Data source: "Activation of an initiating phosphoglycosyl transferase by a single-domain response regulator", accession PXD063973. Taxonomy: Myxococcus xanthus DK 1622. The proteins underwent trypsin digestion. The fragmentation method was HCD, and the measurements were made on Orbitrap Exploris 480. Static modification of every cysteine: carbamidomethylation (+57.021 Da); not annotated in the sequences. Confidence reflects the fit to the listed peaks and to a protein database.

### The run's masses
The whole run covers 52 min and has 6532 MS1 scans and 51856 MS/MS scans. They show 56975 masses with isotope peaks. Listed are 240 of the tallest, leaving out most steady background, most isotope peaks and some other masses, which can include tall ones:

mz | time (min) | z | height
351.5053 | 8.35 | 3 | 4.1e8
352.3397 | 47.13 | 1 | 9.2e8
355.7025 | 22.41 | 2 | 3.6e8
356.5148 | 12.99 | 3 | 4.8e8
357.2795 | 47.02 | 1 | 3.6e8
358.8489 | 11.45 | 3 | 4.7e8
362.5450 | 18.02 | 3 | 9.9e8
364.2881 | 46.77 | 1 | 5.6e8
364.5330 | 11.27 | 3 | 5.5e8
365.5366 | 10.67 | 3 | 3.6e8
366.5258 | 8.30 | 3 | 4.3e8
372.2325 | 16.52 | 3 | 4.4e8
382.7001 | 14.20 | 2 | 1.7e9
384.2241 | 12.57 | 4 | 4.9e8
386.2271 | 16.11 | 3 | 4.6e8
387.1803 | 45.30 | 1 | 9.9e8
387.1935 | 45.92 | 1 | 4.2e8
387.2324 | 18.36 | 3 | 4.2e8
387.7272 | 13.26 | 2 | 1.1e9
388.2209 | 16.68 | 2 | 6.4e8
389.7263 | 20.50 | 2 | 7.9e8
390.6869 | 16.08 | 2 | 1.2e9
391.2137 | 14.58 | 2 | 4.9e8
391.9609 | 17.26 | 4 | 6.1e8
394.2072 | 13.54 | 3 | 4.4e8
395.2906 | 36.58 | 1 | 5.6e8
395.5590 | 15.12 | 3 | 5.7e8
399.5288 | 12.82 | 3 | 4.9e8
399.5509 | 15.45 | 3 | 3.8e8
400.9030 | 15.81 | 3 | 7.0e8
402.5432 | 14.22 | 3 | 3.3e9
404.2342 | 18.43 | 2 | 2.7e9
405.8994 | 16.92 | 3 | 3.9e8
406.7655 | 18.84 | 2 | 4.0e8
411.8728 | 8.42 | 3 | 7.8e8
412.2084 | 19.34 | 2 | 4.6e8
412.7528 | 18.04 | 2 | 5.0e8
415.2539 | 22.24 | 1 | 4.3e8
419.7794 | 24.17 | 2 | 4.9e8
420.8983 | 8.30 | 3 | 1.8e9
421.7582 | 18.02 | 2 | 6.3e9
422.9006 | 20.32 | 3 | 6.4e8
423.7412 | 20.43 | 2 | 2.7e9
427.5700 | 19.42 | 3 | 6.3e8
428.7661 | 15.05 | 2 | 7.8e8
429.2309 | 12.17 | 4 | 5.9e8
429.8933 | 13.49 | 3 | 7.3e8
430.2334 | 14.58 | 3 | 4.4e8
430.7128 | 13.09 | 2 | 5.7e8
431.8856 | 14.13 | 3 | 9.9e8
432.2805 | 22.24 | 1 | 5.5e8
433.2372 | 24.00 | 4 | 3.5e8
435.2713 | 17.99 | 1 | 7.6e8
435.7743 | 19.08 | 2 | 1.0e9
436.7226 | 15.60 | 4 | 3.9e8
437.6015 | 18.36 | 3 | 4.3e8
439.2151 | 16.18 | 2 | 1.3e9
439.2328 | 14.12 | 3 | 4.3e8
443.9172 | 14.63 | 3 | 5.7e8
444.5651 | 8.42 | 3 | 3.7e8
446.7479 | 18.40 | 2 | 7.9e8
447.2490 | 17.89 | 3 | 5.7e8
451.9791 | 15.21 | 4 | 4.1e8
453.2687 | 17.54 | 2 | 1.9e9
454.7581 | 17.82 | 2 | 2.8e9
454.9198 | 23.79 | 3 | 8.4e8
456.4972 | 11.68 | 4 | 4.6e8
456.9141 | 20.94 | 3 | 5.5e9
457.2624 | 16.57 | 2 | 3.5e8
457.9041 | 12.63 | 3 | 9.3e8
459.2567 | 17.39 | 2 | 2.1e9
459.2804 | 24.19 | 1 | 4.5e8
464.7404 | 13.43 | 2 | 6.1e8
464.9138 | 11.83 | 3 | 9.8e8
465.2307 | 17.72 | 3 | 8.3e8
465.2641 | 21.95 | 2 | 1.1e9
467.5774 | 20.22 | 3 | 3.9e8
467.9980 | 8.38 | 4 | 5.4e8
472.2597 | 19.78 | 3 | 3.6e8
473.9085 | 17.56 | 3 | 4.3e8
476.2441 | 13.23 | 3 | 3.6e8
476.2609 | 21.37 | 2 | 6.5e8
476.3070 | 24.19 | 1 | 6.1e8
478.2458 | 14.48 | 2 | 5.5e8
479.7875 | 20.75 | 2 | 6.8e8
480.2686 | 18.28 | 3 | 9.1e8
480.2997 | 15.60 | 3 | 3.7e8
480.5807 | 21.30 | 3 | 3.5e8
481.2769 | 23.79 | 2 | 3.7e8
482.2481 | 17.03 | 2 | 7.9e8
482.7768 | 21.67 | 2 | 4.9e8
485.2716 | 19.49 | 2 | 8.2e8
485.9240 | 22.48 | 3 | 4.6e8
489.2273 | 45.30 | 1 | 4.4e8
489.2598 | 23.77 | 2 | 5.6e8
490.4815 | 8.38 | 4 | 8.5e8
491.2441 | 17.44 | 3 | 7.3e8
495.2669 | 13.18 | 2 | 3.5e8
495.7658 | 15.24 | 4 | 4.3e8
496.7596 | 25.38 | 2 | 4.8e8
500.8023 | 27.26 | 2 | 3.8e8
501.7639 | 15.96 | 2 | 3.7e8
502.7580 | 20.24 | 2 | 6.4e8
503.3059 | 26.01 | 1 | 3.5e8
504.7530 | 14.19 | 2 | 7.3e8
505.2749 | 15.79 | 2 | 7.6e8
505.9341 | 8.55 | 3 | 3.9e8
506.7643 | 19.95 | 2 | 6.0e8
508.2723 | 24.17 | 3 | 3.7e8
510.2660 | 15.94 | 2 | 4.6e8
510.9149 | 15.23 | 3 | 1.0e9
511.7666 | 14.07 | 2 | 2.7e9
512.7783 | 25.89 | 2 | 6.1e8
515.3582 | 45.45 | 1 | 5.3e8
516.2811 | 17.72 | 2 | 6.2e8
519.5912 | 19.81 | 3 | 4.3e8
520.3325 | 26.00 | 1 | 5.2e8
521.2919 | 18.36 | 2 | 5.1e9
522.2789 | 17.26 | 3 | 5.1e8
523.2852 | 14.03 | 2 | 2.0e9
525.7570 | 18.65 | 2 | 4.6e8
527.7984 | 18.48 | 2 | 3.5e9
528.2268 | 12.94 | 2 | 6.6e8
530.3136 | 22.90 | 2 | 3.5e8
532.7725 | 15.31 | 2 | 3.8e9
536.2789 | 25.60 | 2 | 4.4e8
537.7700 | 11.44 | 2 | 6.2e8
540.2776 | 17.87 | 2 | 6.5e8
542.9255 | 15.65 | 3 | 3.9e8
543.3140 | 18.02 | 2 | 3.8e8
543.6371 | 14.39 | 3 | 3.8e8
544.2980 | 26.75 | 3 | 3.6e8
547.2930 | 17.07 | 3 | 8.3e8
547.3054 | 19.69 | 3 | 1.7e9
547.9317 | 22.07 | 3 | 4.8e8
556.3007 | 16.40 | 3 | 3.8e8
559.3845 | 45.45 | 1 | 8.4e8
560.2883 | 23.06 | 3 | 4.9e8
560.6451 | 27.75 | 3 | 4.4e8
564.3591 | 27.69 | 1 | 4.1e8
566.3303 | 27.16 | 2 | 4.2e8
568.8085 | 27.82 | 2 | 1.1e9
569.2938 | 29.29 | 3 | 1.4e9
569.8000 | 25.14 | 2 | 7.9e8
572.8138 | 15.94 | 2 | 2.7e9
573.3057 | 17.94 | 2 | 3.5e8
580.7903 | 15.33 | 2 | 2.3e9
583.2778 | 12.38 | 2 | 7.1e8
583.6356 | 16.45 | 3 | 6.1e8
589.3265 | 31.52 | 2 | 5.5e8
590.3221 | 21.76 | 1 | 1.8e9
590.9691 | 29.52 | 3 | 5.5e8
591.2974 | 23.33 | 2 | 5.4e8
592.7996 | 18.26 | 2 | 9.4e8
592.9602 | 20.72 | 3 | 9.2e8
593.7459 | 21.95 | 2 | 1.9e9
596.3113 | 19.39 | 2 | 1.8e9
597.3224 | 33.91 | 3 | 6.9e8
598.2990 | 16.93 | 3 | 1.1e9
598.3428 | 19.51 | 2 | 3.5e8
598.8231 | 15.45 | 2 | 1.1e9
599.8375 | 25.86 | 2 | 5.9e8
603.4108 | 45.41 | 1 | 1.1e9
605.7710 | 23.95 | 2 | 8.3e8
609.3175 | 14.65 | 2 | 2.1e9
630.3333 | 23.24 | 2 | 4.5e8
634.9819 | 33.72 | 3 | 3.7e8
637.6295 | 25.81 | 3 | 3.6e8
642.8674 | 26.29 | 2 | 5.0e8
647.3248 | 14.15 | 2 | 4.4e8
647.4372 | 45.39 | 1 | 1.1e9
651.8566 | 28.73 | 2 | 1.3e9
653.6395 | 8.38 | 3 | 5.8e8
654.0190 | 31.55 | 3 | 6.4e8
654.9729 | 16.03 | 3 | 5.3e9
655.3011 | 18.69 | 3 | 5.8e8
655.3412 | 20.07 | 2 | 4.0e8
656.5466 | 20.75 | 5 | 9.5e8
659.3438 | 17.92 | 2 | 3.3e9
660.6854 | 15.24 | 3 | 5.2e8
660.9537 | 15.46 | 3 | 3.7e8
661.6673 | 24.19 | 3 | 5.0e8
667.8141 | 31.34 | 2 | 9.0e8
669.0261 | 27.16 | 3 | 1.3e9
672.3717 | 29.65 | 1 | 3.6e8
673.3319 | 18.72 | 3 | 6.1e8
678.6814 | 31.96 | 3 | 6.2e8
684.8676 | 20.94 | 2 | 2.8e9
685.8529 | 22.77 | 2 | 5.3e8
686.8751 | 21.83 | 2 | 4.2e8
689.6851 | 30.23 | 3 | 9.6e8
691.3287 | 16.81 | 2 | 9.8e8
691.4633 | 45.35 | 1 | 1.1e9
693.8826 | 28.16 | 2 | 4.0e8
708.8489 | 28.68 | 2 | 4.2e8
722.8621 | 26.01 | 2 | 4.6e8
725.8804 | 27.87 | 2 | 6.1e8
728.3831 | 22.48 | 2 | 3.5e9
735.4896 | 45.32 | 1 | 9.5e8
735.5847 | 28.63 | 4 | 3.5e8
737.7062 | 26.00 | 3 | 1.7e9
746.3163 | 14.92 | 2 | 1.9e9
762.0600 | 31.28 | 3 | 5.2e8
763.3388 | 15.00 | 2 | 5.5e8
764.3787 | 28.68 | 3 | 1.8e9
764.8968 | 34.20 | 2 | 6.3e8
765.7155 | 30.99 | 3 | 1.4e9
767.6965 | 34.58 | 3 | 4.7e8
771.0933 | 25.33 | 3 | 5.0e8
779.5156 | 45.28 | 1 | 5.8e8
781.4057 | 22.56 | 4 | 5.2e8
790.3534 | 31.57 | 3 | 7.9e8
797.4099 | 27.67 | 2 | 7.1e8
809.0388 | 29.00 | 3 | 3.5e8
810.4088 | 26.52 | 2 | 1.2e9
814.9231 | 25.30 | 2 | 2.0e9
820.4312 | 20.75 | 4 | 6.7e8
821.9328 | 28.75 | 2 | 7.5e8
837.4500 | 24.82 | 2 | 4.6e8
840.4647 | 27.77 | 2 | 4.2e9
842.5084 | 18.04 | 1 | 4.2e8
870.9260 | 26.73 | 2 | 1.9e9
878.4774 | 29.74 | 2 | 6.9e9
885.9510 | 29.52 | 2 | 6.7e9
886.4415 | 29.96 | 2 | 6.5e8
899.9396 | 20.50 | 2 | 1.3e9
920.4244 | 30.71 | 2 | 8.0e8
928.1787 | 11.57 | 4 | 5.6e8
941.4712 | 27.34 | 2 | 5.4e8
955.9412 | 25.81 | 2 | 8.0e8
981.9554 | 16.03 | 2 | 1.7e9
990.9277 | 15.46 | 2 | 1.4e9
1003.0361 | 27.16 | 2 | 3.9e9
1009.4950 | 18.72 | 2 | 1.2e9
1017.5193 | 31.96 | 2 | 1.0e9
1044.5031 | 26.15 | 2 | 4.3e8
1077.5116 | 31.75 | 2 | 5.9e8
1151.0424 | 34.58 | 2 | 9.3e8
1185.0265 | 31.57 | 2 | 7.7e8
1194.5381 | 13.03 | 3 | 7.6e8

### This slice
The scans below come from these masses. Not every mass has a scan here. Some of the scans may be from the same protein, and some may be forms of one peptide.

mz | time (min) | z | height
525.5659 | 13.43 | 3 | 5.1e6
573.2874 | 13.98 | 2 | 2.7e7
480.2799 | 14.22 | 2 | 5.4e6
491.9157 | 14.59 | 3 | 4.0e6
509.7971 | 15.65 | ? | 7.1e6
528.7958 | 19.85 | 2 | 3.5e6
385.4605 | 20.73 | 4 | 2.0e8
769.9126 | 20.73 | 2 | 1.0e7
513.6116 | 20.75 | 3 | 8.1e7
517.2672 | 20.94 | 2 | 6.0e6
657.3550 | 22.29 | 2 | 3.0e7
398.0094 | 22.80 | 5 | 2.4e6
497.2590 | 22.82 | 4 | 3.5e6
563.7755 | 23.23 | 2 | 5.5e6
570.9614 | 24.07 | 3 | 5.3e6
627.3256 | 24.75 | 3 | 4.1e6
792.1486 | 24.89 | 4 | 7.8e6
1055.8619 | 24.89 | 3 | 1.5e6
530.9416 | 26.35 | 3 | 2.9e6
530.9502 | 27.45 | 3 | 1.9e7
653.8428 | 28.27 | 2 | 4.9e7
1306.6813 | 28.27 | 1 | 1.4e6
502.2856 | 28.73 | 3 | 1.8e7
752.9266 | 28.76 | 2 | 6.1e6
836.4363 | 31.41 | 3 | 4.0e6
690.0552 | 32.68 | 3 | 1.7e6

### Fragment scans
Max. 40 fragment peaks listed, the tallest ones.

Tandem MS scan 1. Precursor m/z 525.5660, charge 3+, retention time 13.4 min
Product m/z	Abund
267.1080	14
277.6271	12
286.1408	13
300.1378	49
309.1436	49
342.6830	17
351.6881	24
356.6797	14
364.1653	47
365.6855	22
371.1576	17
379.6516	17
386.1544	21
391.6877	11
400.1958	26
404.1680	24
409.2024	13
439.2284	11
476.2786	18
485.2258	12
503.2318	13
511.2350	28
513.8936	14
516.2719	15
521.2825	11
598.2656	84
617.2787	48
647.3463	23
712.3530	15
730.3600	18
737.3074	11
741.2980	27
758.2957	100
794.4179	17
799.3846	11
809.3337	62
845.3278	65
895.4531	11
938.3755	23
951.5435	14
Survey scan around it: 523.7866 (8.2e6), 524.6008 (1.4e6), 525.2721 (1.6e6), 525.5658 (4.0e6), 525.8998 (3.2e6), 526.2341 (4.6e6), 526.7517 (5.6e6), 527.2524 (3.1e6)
Sequence: EHHVNLSCSFCGK, 99%
From: ATP-dependent Clp protease ATP-binding subunit ClpX (clpX, Q1D541)
Peak identities: 267.1080 -> b2; 300.1378 -> b5-H2O^2; 309.1436 -> b5^2; 356.6797 -> b6-H2O^2; 364.1653 -> y3; 365.6855 -> b6^2; 379.6516 -> y6^2; 386.1544 -> b3-H2O; 400.1958 -> b7-H2O^2; 404.1680 -> b3; 409.2024 -> b7^2; 485.2258 -> b4-H2O; 503.2318 -> b4; 511.2350 -> y4; 598.2656 -> y5; 617.2787 -> b5; 712.3530 -> b6-H2O; 730.3600 -> b6; 758.2957 -> y6; 799.3846 -> b7-H2O; 845.3278 -> y7

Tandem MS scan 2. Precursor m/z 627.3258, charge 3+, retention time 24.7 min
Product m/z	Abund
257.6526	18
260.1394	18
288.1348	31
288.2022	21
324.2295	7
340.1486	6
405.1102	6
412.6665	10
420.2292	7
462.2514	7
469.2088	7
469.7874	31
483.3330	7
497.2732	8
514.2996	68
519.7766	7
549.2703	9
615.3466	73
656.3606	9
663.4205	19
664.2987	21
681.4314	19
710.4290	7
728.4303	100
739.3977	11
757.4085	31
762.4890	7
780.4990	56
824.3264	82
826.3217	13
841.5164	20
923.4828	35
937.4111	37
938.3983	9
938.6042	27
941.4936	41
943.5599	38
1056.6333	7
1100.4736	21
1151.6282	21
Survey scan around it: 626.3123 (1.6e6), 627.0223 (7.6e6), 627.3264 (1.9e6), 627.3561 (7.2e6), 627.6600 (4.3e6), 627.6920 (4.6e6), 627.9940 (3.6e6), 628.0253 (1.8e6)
Sequence: KLIAGPTVYICDECIK, 99%
From: ATP-dependent Clp protease ATP-binding subunit ClpX (clpX, Q1D541)
Peak identities: 405.1102 -> CDE internal; 412.6665 -> y6^2; 420.2292 -> y3; 469.2088 -> y7^2; 483.3330 -> b5; 549.2703 -> y4; 663.4205 -> b7-H2O; 664.2987 -> y5; 681.4314 -> b7; 762.4890 -> b8-H2O; 780.4990 -> b8; 824.3264 -> y6; 937.4111 -> y7; 943.5599 -> b9; 1056.6333 -> b10; 1100.4736 -> y8

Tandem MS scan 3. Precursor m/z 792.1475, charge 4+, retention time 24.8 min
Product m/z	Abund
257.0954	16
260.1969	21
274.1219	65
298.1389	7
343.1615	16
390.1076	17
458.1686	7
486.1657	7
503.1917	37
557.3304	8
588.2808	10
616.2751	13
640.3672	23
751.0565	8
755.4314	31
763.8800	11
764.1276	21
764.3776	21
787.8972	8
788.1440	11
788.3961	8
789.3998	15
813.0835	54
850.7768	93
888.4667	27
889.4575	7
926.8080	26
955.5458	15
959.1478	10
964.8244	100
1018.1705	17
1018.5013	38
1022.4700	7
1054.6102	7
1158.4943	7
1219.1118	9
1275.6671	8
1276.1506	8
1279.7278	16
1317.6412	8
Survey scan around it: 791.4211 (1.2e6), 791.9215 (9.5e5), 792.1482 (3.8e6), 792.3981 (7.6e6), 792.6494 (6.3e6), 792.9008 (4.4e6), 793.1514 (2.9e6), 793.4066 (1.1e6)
Sequence: LCNDIIADENEREEGKPQVSLPTPAEIK, 99%
From: ATP-dependent Clp protease ATP-binding subunit ClpX (clpX, Q1D541)
Peak identities: 260.1969 -> y2; 274.1219 -> b2; 298.1389 -> PAE internal; 343.1615 -> NDI internal; 390.1076 -> CND internal; 486.1657 -> b4-NH3; 503.1917 -> b4; 557.3304 -> y5; 588.2808 -> a5; 616.2751 -> b5; 640.3672 -> y12^2; 751.0565 -> y20^3; 755.4314 -> y7; 763.8800 -> y27^4; 764.1276 -> y27^4 isotope; 764.3776 -> y27^4 2nd isotope; 787.8972 -> precursor-NH3^4; 788.1440 -> precursor-NH3^4 isotope; 788.3961 -> precursor-NH3^4 2nd isotope; 789.3998 -> y21^3; 813.0835 -> y22^3; 850.7768 -> y23^3; 888.4667 -> y24^3; 926.8080 -> y25^3; 955.5458 -> y9; 964.8244 -> y26^3; 1018.1705 -> y27^3; 1018.5013 -> y27^3 isotope; 1054.6102 -> y10; 1219.1118 -> y22^2; 1275.6671 -> y23^2; 1279.7278 -> y12

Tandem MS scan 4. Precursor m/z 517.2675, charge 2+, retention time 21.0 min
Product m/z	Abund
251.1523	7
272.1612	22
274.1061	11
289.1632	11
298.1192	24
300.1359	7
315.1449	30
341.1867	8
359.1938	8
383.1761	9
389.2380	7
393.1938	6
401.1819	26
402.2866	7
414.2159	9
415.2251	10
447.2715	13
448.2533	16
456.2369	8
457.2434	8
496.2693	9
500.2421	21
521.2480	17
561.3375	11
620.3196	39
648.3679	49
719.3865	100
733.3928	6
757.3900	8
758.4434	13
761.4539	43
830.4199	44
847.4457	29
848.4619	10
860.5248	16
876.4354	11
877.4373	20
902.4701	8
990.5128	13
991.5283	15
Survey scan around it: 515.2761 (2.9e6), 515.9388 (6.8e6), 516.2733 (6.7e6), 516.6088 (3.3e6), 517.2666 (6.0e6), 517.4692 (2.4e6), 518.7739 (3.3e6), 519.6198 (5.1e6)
Sequence: WQVVQMSR, 99%
From: Acetyl-coenzyme A carboxylase carboxyl transferase subunit alpha (accA, Q1D555)
Peak identities: 298.1192 -> b2-NH3; 315.1449 -> b2; 393.1938 -> y3; 414.2159 -> b3; 415.2251 -> y7-H2O^2; 521.2480 -> y4; 620.3196 -> y5; 719.3865 -> y6; 830.4199 -> y7-NH3; 847.4457 -> y7

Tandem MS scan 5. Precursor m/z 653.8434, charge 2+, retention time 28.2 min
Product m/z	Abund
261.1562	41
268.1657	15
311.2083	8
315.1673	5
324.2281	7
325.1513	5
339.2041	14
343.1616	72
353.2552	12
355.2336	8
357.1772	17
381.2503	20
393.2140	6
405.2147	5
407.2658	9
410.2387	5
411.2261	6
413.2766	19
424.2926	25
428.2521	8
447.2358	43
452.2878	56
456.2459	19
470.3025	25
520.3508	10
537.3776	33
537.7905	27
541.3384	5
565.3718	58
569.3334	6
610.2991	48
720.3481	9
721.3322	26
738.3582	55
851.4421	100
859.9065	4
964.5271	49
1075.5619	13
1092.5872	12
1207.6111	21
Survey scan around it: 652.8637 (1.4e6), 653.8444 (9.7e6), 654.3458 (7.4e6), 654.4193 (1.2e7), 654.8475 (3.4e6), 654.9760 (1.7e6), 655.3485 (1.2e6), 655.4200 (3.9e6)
Sequence: VDQLLQYWGGK, 99%
From: Polyhydroxyalkanoic acid system protein (MXAN_4137, Q1D4W1)
Peak identities: 261.1562 -> y3; 315.1673 -> a3; 325.1513 -> b3-H2O; 343.1616 -> b3; 355.2336 -> QLL internal; 357.1772 -> DQL internal; 405.2147 -> LQY internal; 428.2521 -> a4; 447.2358 -> y4; 456.2459 -> b4; 541.3384 -> a5; 569.3334 -> b5; 610.2991 -> y5; 721.3322 -> y6-NH3; 738.3582 -> y6; 851.4421 -> y7; 964.5271 -> y8; 1075.5619 -> y9-NH3; 1092.5872 -> y9; 1207.6111 -> y10

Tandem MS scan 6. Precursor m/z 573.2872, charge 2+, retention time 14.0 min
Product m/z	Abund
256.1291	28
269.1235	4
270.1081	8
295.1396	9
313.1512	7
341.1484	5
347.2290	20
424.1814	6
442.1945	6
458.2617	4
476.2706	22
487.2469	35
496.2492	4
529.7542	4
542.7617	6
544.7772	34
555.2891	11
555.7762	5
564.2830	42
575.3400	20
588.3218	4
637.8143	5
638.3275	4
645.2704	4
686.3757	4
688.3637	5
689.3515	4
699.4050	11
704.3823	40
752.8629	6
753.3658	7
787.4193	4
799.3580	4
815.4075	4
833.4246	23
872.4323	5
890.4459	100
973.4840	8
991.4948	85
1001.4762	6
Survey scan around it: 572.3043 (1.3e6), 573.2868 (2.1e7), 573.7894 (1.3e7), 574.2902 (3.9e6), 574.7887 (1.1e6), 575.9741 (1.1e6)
Sequence: GPTGEEVELSK, 99%
From: ATP-dependent Clp protease ATP-binding subunit ClpX (clpX, Q1D541)
Peak identities: 256.1291 -> b3; 295.1396 -> b4-H2O; 313.1512 -> b4; 347.2290 -> y3; 424.1814 -> b5-H2O; 442.1945 -> b5; 458.2617 -> y4-H2O; 476.2706 -> y4; 487.2469 -> y9-H2O^2; 496.2492 -> y9^2; 544.7772 -> y10^2; 564.2830 -> precursor-H2O^2; 575.3400 -> y5; 686.3757 -> y6-H2O; 704.3823 -> y6; 815.4075 -> y7-H2O; 833.4246 -> y7; 872.4323 -> y8-H2O; 890.4459 -> y8; 973.4840 -> y9-H2O; 991.4948 -> y9

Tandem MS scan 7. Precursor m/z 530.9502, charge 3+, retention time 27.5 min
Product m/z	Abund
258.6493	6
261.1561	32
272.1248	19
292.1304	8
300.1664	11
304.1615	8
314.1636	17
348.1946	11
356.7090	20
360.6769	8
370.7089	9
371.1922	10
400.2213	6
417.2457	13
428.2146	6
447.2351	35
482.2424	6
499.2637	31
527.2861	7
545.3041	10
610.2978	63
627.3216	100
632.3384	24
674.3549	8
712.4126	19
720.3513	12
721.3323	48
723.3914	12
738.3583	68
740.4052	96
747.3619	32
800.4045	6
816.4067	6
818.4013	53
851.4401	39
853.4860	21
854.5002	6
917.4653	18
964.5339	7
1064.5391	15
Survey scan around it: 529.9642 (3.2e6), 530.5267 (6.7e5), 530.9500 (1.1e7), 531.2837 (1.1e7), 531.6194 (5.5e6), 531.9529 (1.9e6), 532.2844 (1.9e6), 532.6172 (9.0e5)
Compared with scan 5, the neutral mass is about 284.16 Da heavier. The peaks in common include that scan's y3, y4, y5, y6, y7 and y8. Moved by the same mass: scan 5's b3 to 627.3216 (b5 here), b4 to 740.4052 (b6 here), b5 to 853.4860 (b7 here).
Sequence: QRVDQLLQYWGGK, 99%
From: Polyhydroxyalkanoic acid system protein (MXAN_4137, Q1D4W1)
Peak identities: 261.1561 -> y3; 292.1304 -> QY internal; 314.1636 -> b5^2; 370.7089 -> b6^2; 447.2351 -> y4; 482.2424 -> b4-NH3; 499.2637 -> b4; 610.2978 -> y5; 627.3216 -> b5; 712.4126 -> a6; 721.3323 -> y6-NH3; 738.3583 -> y6; 740.4052 -> b6; 851.4401 -> y7; 853.4860 -> b7; 964.5339 -> y8
Another precursor seems to contribute: GVDGVVFVADSQIER (3+), giving 272.1248 -> b3; 304.1615 -> y2; 417.2457 -> y3; 428.2146 -> b5; 527.2861 -> b6; 545.3041 -> y4; 632.3384 -> y5; 674.3549 -> b7; 747.3619 -> y6; 818.4013 -> y7; 917.4653 -> y8; 1064.5391 -> y9

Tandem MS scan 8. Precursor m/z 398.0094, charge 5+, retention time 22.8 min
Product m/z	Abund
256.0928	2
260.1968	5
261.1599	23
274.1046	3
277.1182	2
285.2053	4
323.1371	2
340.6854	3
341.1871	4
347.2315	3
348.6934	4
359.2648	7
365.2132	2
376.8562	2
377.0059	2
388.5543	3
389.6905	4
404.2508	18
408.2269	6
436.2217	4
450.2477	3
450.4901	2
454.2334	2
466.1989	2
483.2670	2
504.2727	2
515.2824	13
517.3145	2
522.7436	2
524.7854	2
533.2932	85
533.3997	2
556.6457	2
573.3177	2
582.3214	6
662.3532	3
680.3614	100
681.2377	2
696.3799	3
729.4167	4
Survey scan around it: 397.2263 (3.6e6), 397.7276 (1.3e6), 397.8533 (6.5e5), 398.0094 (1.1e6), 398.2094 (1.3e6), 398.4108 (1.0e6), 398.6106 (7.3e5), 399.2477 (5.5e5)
Sequence: GMMKFDIPHSLPKEEVK, 90%
From: Polyhydroxyalkanoic acid system protein (MXAN_4137, Q1D4W1)
Peak identities: 365.2132 -> y6^2; 388.5543 -> y10^3; 504.2727 -> y4; 524.7854 -> y9-H2O^2; 573.3177 -> y10-H2O^2; 582.3214 -> y10^2; 696.3799 -> y12^2; 729.4167 -> y6

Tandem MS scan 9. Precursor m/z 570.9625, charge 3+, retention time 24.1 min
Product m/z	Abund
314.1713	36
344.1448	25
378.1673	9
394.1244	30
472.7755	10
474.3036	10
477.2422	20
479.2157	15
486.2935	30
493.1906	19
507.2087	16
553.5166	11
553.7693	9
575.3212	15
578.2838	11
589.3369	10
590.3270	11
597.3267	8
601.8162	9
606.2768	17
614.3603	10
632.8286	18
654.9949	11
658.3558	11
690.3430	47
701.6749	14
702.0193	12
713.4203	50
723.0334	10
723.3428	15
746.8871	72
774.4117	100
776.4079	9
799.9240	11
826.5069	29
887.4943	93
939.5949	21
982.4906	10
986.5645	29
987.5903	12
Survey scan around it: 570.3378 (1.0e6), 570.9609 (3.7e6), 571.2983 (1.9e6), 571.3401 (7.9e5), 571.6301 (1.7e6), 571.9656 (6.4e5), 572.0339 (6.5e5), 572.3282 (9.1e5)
Sequence: AFLDDYVIGQDQAKK, 99%
From: ATP-dependent Clp protease ATP-binding subunit ClpX (clpX, Q1D541)
Peak identities: 344.1448 -> LDD internal; 378.1673 -> DYV internal; 394.1244 -> DDY internal; 474.3036 -> y4; 493.1906 -> DDYV internal; 507.2087 -> LDDY internal; 575.3212 -> y10^2; 589.3369 -> y5; 632.8286 -> y11^2; 690.3430 -> y12^2; 746.8871 -> y13^2; 774.4117 -> y7; 887.4943 -> y8; 986.5645 -> y9

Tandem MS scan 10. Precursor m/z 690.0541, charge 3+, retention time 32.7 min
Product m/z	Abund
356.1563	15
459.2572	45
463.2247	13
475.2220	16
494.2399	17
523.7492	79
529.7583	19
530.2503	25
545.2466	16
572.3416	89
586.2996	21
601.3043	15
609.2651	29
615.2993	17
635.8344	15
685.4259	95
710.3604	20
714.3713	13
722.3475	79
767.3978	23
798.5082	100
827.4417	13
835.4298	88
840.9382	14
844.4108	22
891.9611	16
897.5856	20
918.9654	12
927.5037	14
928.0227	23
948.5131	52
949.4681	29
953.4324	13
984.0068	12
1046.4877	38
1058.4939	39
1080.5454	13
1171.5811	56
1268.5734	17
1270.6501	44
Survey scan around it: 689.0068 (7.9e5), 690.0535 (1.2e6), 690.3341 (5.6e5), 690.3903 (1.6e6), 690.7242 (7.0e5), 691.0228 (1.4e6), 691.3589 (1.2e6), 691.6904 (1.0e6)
Sequence: TLNDLKEEDLVIILSQPK, 90%
From: ATP-dependent Clp protease ATP-binding subunit ClpX (clpX, Q1D541)
Peak identities: 459.2572 -> y4; 529.7583 -> b9^2; 572.3416 -> y5; 586.2996 -> b10^2; 635.8344 -> b11^2; 685.4259 -> y6; 798.5082 -> y7; 897.5856 -> y8; 927.5037 -> y16^2; 1058.4939 -> b9; 1171.5811 -> b10; 1270.6501 -> b11

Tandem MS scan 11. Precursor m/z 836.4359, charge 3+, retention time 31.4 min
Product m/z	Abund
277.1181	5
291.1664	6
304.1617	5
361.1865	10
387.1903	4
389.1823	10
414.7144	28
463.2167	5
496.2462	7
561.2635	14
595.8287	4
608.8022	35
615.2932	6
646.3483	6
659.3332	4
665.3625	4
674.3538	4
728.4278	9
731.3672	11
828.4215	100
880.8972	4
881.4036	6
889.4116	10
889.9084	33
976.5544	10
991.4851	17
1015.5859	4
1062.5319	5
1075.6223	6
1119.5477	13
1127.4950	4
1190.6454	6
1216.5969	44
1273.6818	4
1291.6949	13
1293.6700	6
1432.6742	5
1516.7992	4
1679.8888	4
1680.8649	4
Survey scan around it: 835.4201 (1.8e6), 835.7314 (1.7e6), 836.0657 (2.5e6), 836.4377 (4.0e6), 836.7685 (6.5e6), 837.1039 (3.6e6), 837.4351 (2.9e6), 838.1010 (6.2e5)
Sequence: FEKPILTFVDTPGAYPGIGAEER, 99%
From: Acetyl-coenzyme A carboxylase carboxyl transferase subunit alpha (accA, Q1D555)
Peak identities: 277.1181 -> b2; 304.1617 -> y2; 389.1823 -> PGAY internal; 414.7144 -> y8^2; 463.2167 -> TFVD internal; 496.2462 -> y9^2; 561.2635 -> y5; 595.8287 -> b10^2; 608.8022 -> y12^2; 646.3483 -> b11^2; 659.3332 -> y13^2; 674.3538 -> y6; 728.4278 -> b6; 731.3672 -> y7; 828.4215 -> y8; 976.5544 -> b8; 991.4851 -> y9; 1062.5319 -> y10; 1075.6223 -> b9; 1119.5477 -> y11; 1190.6454 -> b10; 1216.5969 -> y12; 1273.6818 -> b11-H2O; 1291.6949 -> b11; 1432.6742 -> y14; 1516.7992 -> b14; 1679.8888 -> b15

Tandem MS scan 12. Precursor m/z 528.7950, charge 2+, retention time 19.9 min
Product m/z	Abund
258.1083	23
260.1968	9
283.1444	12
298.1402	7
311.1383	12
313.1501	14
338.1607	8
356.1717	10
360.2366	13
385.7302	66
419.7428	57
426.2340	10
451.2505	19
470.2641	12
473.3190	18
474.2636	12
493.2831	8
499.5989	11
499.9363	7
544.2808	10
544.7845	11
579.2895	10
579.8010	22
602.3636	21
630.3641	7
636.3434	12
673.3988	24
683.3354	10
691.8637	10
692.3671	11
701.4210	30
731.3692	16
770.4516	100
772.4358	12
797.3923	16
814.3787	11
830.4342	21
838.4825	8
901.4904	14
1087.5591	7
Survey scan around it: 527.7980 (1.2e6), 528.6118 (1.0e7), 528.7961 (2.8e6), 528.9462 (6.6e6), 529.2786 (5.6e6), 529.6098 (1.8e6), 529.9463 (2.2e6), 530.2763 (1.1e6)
Sequence: AFHGIDGVIK, 80%; or other, 20%
From: ATP-dependent Clp protease ATP-binding subunit ClpX (clpX, Q1D541), if the peptide is right
Peak identities: 260.1968 -> y2; 338.1607 -> b3-H2O; 356.1717 -> b3; 419.7428 -> y8^2; 493.2831 -> y9^2; 701.4210 -> y7; 797.3923 -> b8; 838.4825 -> y8

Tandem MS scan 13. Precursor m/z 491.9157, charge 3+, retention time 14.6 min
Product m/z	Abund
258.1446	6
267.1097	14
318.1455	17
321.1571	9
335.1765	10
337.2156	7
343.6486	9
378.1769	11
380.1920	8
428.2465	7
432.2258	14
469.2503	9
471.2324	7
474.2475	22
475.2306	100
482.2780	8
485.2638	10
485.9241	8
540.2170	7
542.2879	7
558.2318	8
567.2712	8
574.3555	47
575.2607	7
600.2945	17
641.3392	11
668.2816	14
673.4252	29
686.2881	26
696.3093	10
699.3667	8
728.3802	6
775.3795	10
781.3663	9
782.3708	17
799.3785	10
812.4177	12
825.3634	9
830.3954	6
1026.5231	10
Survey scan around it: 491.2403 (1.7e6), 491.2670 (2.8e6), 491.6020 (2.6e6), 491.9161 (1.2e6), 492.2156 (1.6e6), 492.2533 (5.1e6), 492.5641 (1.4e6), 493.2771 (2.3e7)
Sequence: FDGKPVMVMGHQK, 90%
From: Acetyl-coenzyme A carboxylase carboxyl transferase subunit alpha (accA, Q1D555)
Peak identities: 258.1446 -> y2-NH3; 469.2503 -> y4; 600.2945 -> y5; 699.3667 -> y6; 775.3795 -> b7; 830.3954 -> y7; 1026.5231 -> y9
Another precursor seems to contribute: EHYQQLVGLKEK (3+), giving 267.1097 -> b2; 558.2318 -> b4; 574.3555 -> y5; 673.4252 -> y6; 686.2881 -> b5; 799.3785 -> b6

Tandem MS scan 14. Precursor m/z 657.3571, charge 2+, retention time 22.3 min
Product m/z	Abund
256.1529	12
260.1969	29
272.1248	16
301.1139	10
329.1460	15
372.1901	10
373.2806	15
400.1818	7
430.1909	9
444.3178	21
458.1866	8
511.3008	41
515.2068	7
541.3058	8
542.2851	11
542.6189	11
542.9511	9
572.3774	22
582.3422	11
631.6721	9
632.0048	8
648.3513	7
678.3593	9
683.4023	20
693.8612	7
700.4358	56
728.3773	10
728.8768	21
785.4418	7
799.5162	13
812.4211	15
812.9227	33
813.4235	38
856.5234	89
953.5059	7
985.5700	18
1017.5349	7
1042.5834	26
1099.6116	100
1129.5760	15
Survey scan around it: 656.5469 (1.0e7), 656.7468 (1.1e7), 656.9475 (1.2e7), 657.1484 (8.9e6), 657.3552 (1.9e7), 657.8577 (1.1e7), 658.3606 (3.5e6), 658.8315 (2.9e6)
Sequence: DVGGEGVQQALLK, 99%
From: ATP-dependent Clp protease ATP-binding subunit ClpX (clpX, Q1D541)
Peak identities: 260.1969 -> y2; 272.1248 -> b3; 301.1139 -> GGEG internal; 329.1460 -> b4; 373.2806 -> y3; 430.1909 -> a5; 444.3178 -> y4; 458.1866 -> b5; 515.2068 -> b6; 541.3058 -> y11-H2O^2; 572.3774 -> y5; 648.3513 -> precursor-H2O^2; 683.4023 -> y6-NH3; 700.4358 -> y6; 856.5234 -> y8; 985.5700 -> y9; 1042.5834 -> y10; 1099.6116 -> y11

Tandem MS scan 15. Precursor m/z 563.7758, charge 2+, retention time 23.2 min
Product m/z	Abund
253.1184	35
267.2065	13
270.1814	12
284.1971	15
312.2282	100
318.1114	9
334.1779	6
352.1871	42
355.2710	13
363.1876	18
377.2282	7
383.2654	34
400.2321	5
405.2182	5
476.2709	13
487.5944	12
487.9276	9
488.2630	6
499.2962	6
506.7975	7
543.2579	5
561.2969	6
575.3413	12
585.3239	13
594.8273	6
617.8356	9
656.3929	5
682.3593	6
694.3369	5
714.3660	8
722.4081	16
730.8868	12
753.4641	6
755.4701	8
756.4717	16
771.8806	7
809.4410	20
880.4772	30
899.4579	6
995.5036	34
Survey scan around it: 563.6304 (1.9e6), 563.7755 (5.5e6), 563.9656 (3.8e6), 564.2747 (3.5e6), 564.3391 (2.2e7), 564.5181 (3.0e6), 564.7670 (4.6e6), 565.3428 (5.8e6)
Sequence: MDASFVITDK, 99%
From: Polyhydroxyalkanoic acid system protein (MXAN_4137, Q1D4W1)
Peak identities: 318.1114 -> b3; 334.1779 -> SFV internal; 363.1876 -> y3; 476.2709 -> y4; 575.3413 -> y5; 722.4081 -> y6; 809.4410 -> y7; 880.4772 -> y8; 995.5036 -> y9

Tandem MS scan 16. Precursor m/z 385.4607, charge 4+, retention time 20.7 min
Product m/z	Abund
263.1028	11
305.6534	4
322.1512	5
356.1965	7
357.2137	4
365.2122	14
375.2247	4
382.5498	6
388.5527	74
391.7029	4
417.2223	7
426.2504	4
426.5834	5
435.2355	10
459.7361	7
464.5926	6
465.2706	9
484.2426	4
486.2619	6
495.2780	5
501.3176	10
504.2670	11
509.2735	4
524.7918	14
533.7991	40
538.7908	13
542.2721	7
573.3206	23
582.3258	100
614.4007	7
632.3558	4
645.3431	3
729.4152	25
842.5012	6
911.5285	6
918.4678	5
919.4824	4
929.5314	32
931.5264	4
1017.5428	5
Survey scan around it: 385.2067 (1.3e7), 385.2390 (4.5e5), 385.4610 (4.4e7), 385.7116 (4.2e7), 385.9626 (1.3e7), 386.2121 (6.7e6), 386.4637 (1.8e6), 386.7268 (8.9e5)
Against scan 8, the neutral mass is about 447.20 Da lighter. Shared peaks include that scan's y4, y6, y6^2, y10^2 and y10^3.
Sequence: FDIPHSLPKEEVK, 99%
From: Polyhydroxyalkanoic acid system protein (MXAN_4137, Q1D4W1)
Peak identities: 263.1028 -> b2; 305.6534 -> b5^2; 322.1512 -> PHS internal; 357.2137 -> y3-H2O; 365.2122 -> y6^2; 375.2247 -> y3; 388.5527 -> y10^3; 426.2504 -> y11^3; 426.5834 -> y11^3 isotope; 435.2355 -> IPHS internal; 464.5926 -> y12^3; 465.2706 -> y8^2; 484.2426 -> PKEE internal; 486.2619 -> y4-H2O; 504.2670 -> y4; 524.7918 -> y9-H2O^2; 533.7991 -> y9^2; 573.3206 -> y10-H2O^2; 582.3258 -> y10^2; 729.4152 -> y6; 842.5012 -> y7; 911.5285 -> y8-H2O; 929.5314 -> y8

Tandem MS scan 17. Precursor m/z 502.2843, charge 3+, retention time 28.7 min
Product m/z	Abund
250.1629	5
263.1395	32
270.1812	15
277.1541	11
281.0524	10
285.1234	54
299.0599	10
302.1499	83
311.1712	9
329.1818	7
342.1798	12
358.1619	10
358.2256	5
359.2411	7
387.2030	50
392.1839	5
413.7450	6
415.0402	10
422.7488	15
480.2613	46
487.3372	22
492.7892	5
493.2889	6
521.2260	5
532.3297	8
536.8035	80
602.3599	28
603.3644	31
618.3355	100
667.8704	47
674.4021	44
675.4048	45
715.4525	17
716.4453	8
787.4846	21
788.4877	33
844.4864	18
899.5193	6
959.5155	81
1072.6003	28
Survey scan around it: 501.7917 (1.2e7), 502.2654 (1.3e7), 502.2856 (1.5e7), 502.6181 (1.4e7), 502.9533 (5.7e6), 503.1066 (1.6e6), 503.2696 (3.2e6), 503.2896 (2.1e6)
Sequence: GIVYIDEIDKIAR, 99%
From: ATP-dependent Clp protease ATP-binding subunit ClpX (clpX, Q1D541)
Peak identities: 263.1395 -> VY internal; 270.1812 -> b3; 277.1541 -> YI internal; 358.1619 -> IDE internal; 358.2256 -> y6^2; 359.2411 -> y3; 392.1839 -> YID internal; 413.7450 -> y7-H2O^2; 422.7488 -> y7^2; 480.2613 -> y8^2; 487.3372 -> y4; 521.2260 -> YIDE internal; 536.8035 -> y9^2; 602.3599 -> y5; 618.3355 -> y10^2; 667.8704 -> y11^2; 715.4525 -> y6; 844.4864 -> y7; 959.5155 -> y8; 1072.6003 -> y9
Another precursor seems to contribute: NTLAAMLIR (2+), giving 329.1818 -> b3; 532.3297 -> y4; 603.3644 -> y5; 674.4021 -> y6; 787.4846 -> y7

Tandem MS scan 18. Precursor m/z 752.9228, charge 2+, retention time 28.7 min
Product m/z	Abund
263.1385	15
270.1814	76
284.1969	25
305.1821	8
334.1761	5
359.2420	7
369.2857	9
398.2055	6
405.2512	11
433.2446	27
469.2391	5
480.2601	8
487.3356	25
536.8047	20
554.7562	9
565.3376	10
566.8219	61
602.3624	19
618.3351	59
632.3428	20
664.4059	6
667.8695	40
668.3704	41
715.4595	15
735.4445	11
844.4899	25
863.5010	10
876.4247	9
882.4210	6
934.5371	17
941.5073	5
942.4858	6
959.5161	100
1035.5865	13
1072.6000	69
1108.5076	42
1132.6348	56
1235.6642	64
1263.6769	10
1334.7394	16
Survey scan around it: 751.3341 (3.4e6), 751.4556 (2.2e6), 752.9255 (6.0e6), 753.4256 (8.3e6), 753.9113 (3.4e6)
Same neutral mass as scan 17, in a different charge state and at about the same time. Recurring here: scan 17's y5, y7, y8, y8^2, y9, y9^2, y10^2 and y11^2.
Sequence: GIVYIDEIDKIAR, 99%
From: ATP-dependent Clp protease ATP-binding subunit ClpX (clpX, Q1D541)
Peak identities: 263.1385 -> VY internal; 270.1814 -> b3; 359.2420 -> y3; 405.2512 -> a4; 433.2446 -> b4; 480.2601 -> y8^2; 487.3356 -> y4; 536.8047 -> y9^2; 602.3624 -> y5; 618.3351 -> y10^2; 667.8695 -> y11^2; 668.3704 -> y11^2 isotope; 844.4899 -> y7; 941.5073 -> y8-H2O; 942.4858 -> y8-NH3; 959.5161 -> y8; 1072.6000 -> y9; 1235.6642 -> y10; 1334.7394 -> y11

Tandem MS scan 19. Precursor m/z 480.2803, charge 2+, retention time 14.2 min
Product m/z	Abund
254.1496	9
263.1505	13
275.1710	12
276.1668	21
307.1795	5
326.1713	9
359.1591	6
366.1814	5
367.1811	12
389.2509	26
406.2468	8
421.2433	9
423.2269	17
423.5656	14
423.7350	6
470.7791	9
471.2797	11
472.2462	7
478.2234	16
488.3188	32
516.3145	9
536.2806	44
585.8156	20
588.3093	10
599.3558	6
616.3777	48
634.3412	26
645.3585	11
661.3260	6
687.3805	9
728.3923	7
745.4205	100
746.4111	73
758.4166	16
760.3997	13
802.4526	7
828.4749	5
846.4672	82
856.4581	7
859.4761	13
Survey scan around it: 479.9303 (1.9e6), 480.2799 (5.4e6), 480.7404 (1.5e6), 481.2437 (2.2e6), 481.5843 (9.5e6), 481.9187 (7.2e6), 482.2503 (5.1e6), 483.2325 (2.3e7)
Sequence: ITEQVITR, 99%
From: ATP-dependent Clp protease ATP-binding subunit ClpX (clpX, Q1D541)
Peak identities: 276.1668 -> y2; 326.1713 -> b3-H2O; 359.1591 -> TEQ internal; 389.2509 -> y3; 423.7350 -> y7^2; 471.2797 -> precursor-H2O^2; 488.3188 -> y4; 599.3558 -> y5-NH3; 616.3777 -> y5; 728.3923 -> y6-NH3; 745.4205 -> y6; 846.4672 -> y7

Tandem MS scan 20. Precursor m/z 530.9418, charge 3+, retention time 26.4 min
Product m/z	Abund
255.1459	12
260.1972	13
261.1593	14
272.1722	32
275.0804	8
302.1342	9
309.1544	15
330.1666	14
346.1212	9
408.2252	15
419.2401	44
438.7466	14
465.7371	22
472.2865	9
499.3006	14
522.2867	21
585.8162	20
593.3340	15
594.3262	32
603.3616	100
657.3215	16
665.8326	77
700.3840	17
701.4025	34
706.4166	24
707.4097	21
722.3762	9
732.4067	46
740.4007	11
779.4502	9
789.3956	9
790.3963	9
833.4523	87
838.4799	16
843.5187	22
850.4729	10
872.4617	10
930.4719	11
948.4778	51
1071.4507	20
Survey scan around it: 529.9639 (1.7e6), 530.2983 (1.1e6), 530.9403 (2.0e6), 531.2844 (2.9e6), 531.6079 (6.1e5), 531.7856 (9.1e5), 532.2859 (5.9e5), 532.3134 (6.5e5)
Sequence: FICGGAFHGIDGVIK, 90%
From: ATP-dependent Clp protease ATP-binding subunit ClpX (clpX, Q1D541)
Peak identities: 260.1972 -> y2; 261.1593 -> b2; 585.8162 -> y12^2; 665.8326 -> y13^2; 722.3762 -> y14^2; 838.4799 -> y8

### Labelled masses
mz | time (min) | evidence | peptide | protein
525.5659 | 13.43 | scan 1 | EHHVNLSCSFCGK | clpX
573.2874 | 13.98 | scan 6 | GPTGEEVELSK | clpX
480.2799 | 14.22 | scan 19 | ITEQVITR | clpX
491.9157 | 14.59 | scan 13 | FDGKPVMVMGHQK | accA
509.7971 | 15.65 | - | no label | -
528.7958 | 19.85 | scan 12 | AFHGIDGVIK (uncertain) | clpX, if the peptide is right
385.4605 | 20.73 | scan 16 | FDIPHSLPKEEVK | Polyhydroxyalkanoic acid system protein (Q1D4W1)
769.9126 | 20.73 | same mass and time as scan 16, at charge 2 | FDIPHSLPKEEVK | Polyhydroxyalkanoic acid system protein (Q1D4W1)
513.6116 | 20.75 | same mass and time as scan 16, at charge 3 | FDIPHSLPKEEVK | Polyhydroxyalkanoic acid system protein (Q1D4W1)
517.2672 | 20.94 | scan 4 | WQVVQMSR | accA
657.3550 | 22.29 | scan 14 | DVGGEGVQQALLK | clpX
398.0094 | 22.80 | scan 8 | GMMKFDIPHSLPKEEVK | Polyhydroxyalkanoic acid system protein (Q1D4W1)
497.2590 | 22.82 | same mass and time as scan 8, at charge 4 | GMMKFDIPHSLPKEEVK | Polyhydroxyalkanoic acid system protein (Q1D4W1)
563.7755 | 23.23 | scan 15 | MDASFVITDK | Polyhydroxyalkanoic acid system protein (Q1D4W1)
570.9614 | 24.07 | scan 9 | AFLDDYVIGQDQAKK | clpX
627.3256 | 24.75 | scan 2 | KLIAGPTVYICDECIK | clpX
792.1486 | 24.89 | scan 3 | LCNDIIADENEREEGKPQVSLPTPAEIK | clpX
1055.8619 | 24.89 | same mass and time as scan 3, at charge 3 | LCNDIIADENEREEGKPQVSLPTPAEIK | clpX
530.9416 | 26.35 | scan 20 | FICGGAFHGIDGVIK | clpX
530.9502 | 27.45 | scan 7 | QRVDQLLQYWGGK | Polyhydroxyalkanoic acid system protein (Q1D4W1)
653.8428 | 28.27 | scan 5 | VDQLLQYWGGK | Polyhydroxyalkanoic acid system protein (Q1D4W1)
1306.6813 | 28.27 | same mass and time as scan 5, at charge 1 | VDQLLQYWGGK | Polyhydroxyalkanoic acid system protein (Q1D4W1)
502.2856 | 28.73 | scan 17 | GIVYIDEIDKIAR | clpX
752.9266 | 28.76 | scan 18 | GIVYIDEIDKIAR | clpX
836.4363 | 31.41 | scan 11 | FEKPILTFVDTPGAYPGIGAEER | accA
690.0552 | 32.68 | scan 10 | TLNDLKEEDLVIILSQPK | clpX

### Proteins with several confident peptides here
- Scans 1, 2, 3, 6, 9, 10, 14, 17, 18, 19 and 20: 10 peptides of ATP-dependent Clp protease ATP-binding subunit ClpX (clpX, Q1D541). These scans cover residues 4-16, 23-81, 109-119, 186-198, 208-220, 252-266, 318-335 and 403-410 of its 425 residues. Scan 12 may belong here too.
- Scans 4, 11 and 13: 3 peptides of Acetyl-coenzyme A carboxylase carboxyl transferase subunit alpha (accA, Q1D555). These scans cover residues 61-68, 108-120 and 153-175 of its 322 residues.
- Scans 5, 7, 8, 15 and 16: 5 peptides of Polyhydroxyalkanoic acid system protein (MXAN_4137, Q1D4W1). These scans cover residues 2-31 and 54-63 of its 106 residues.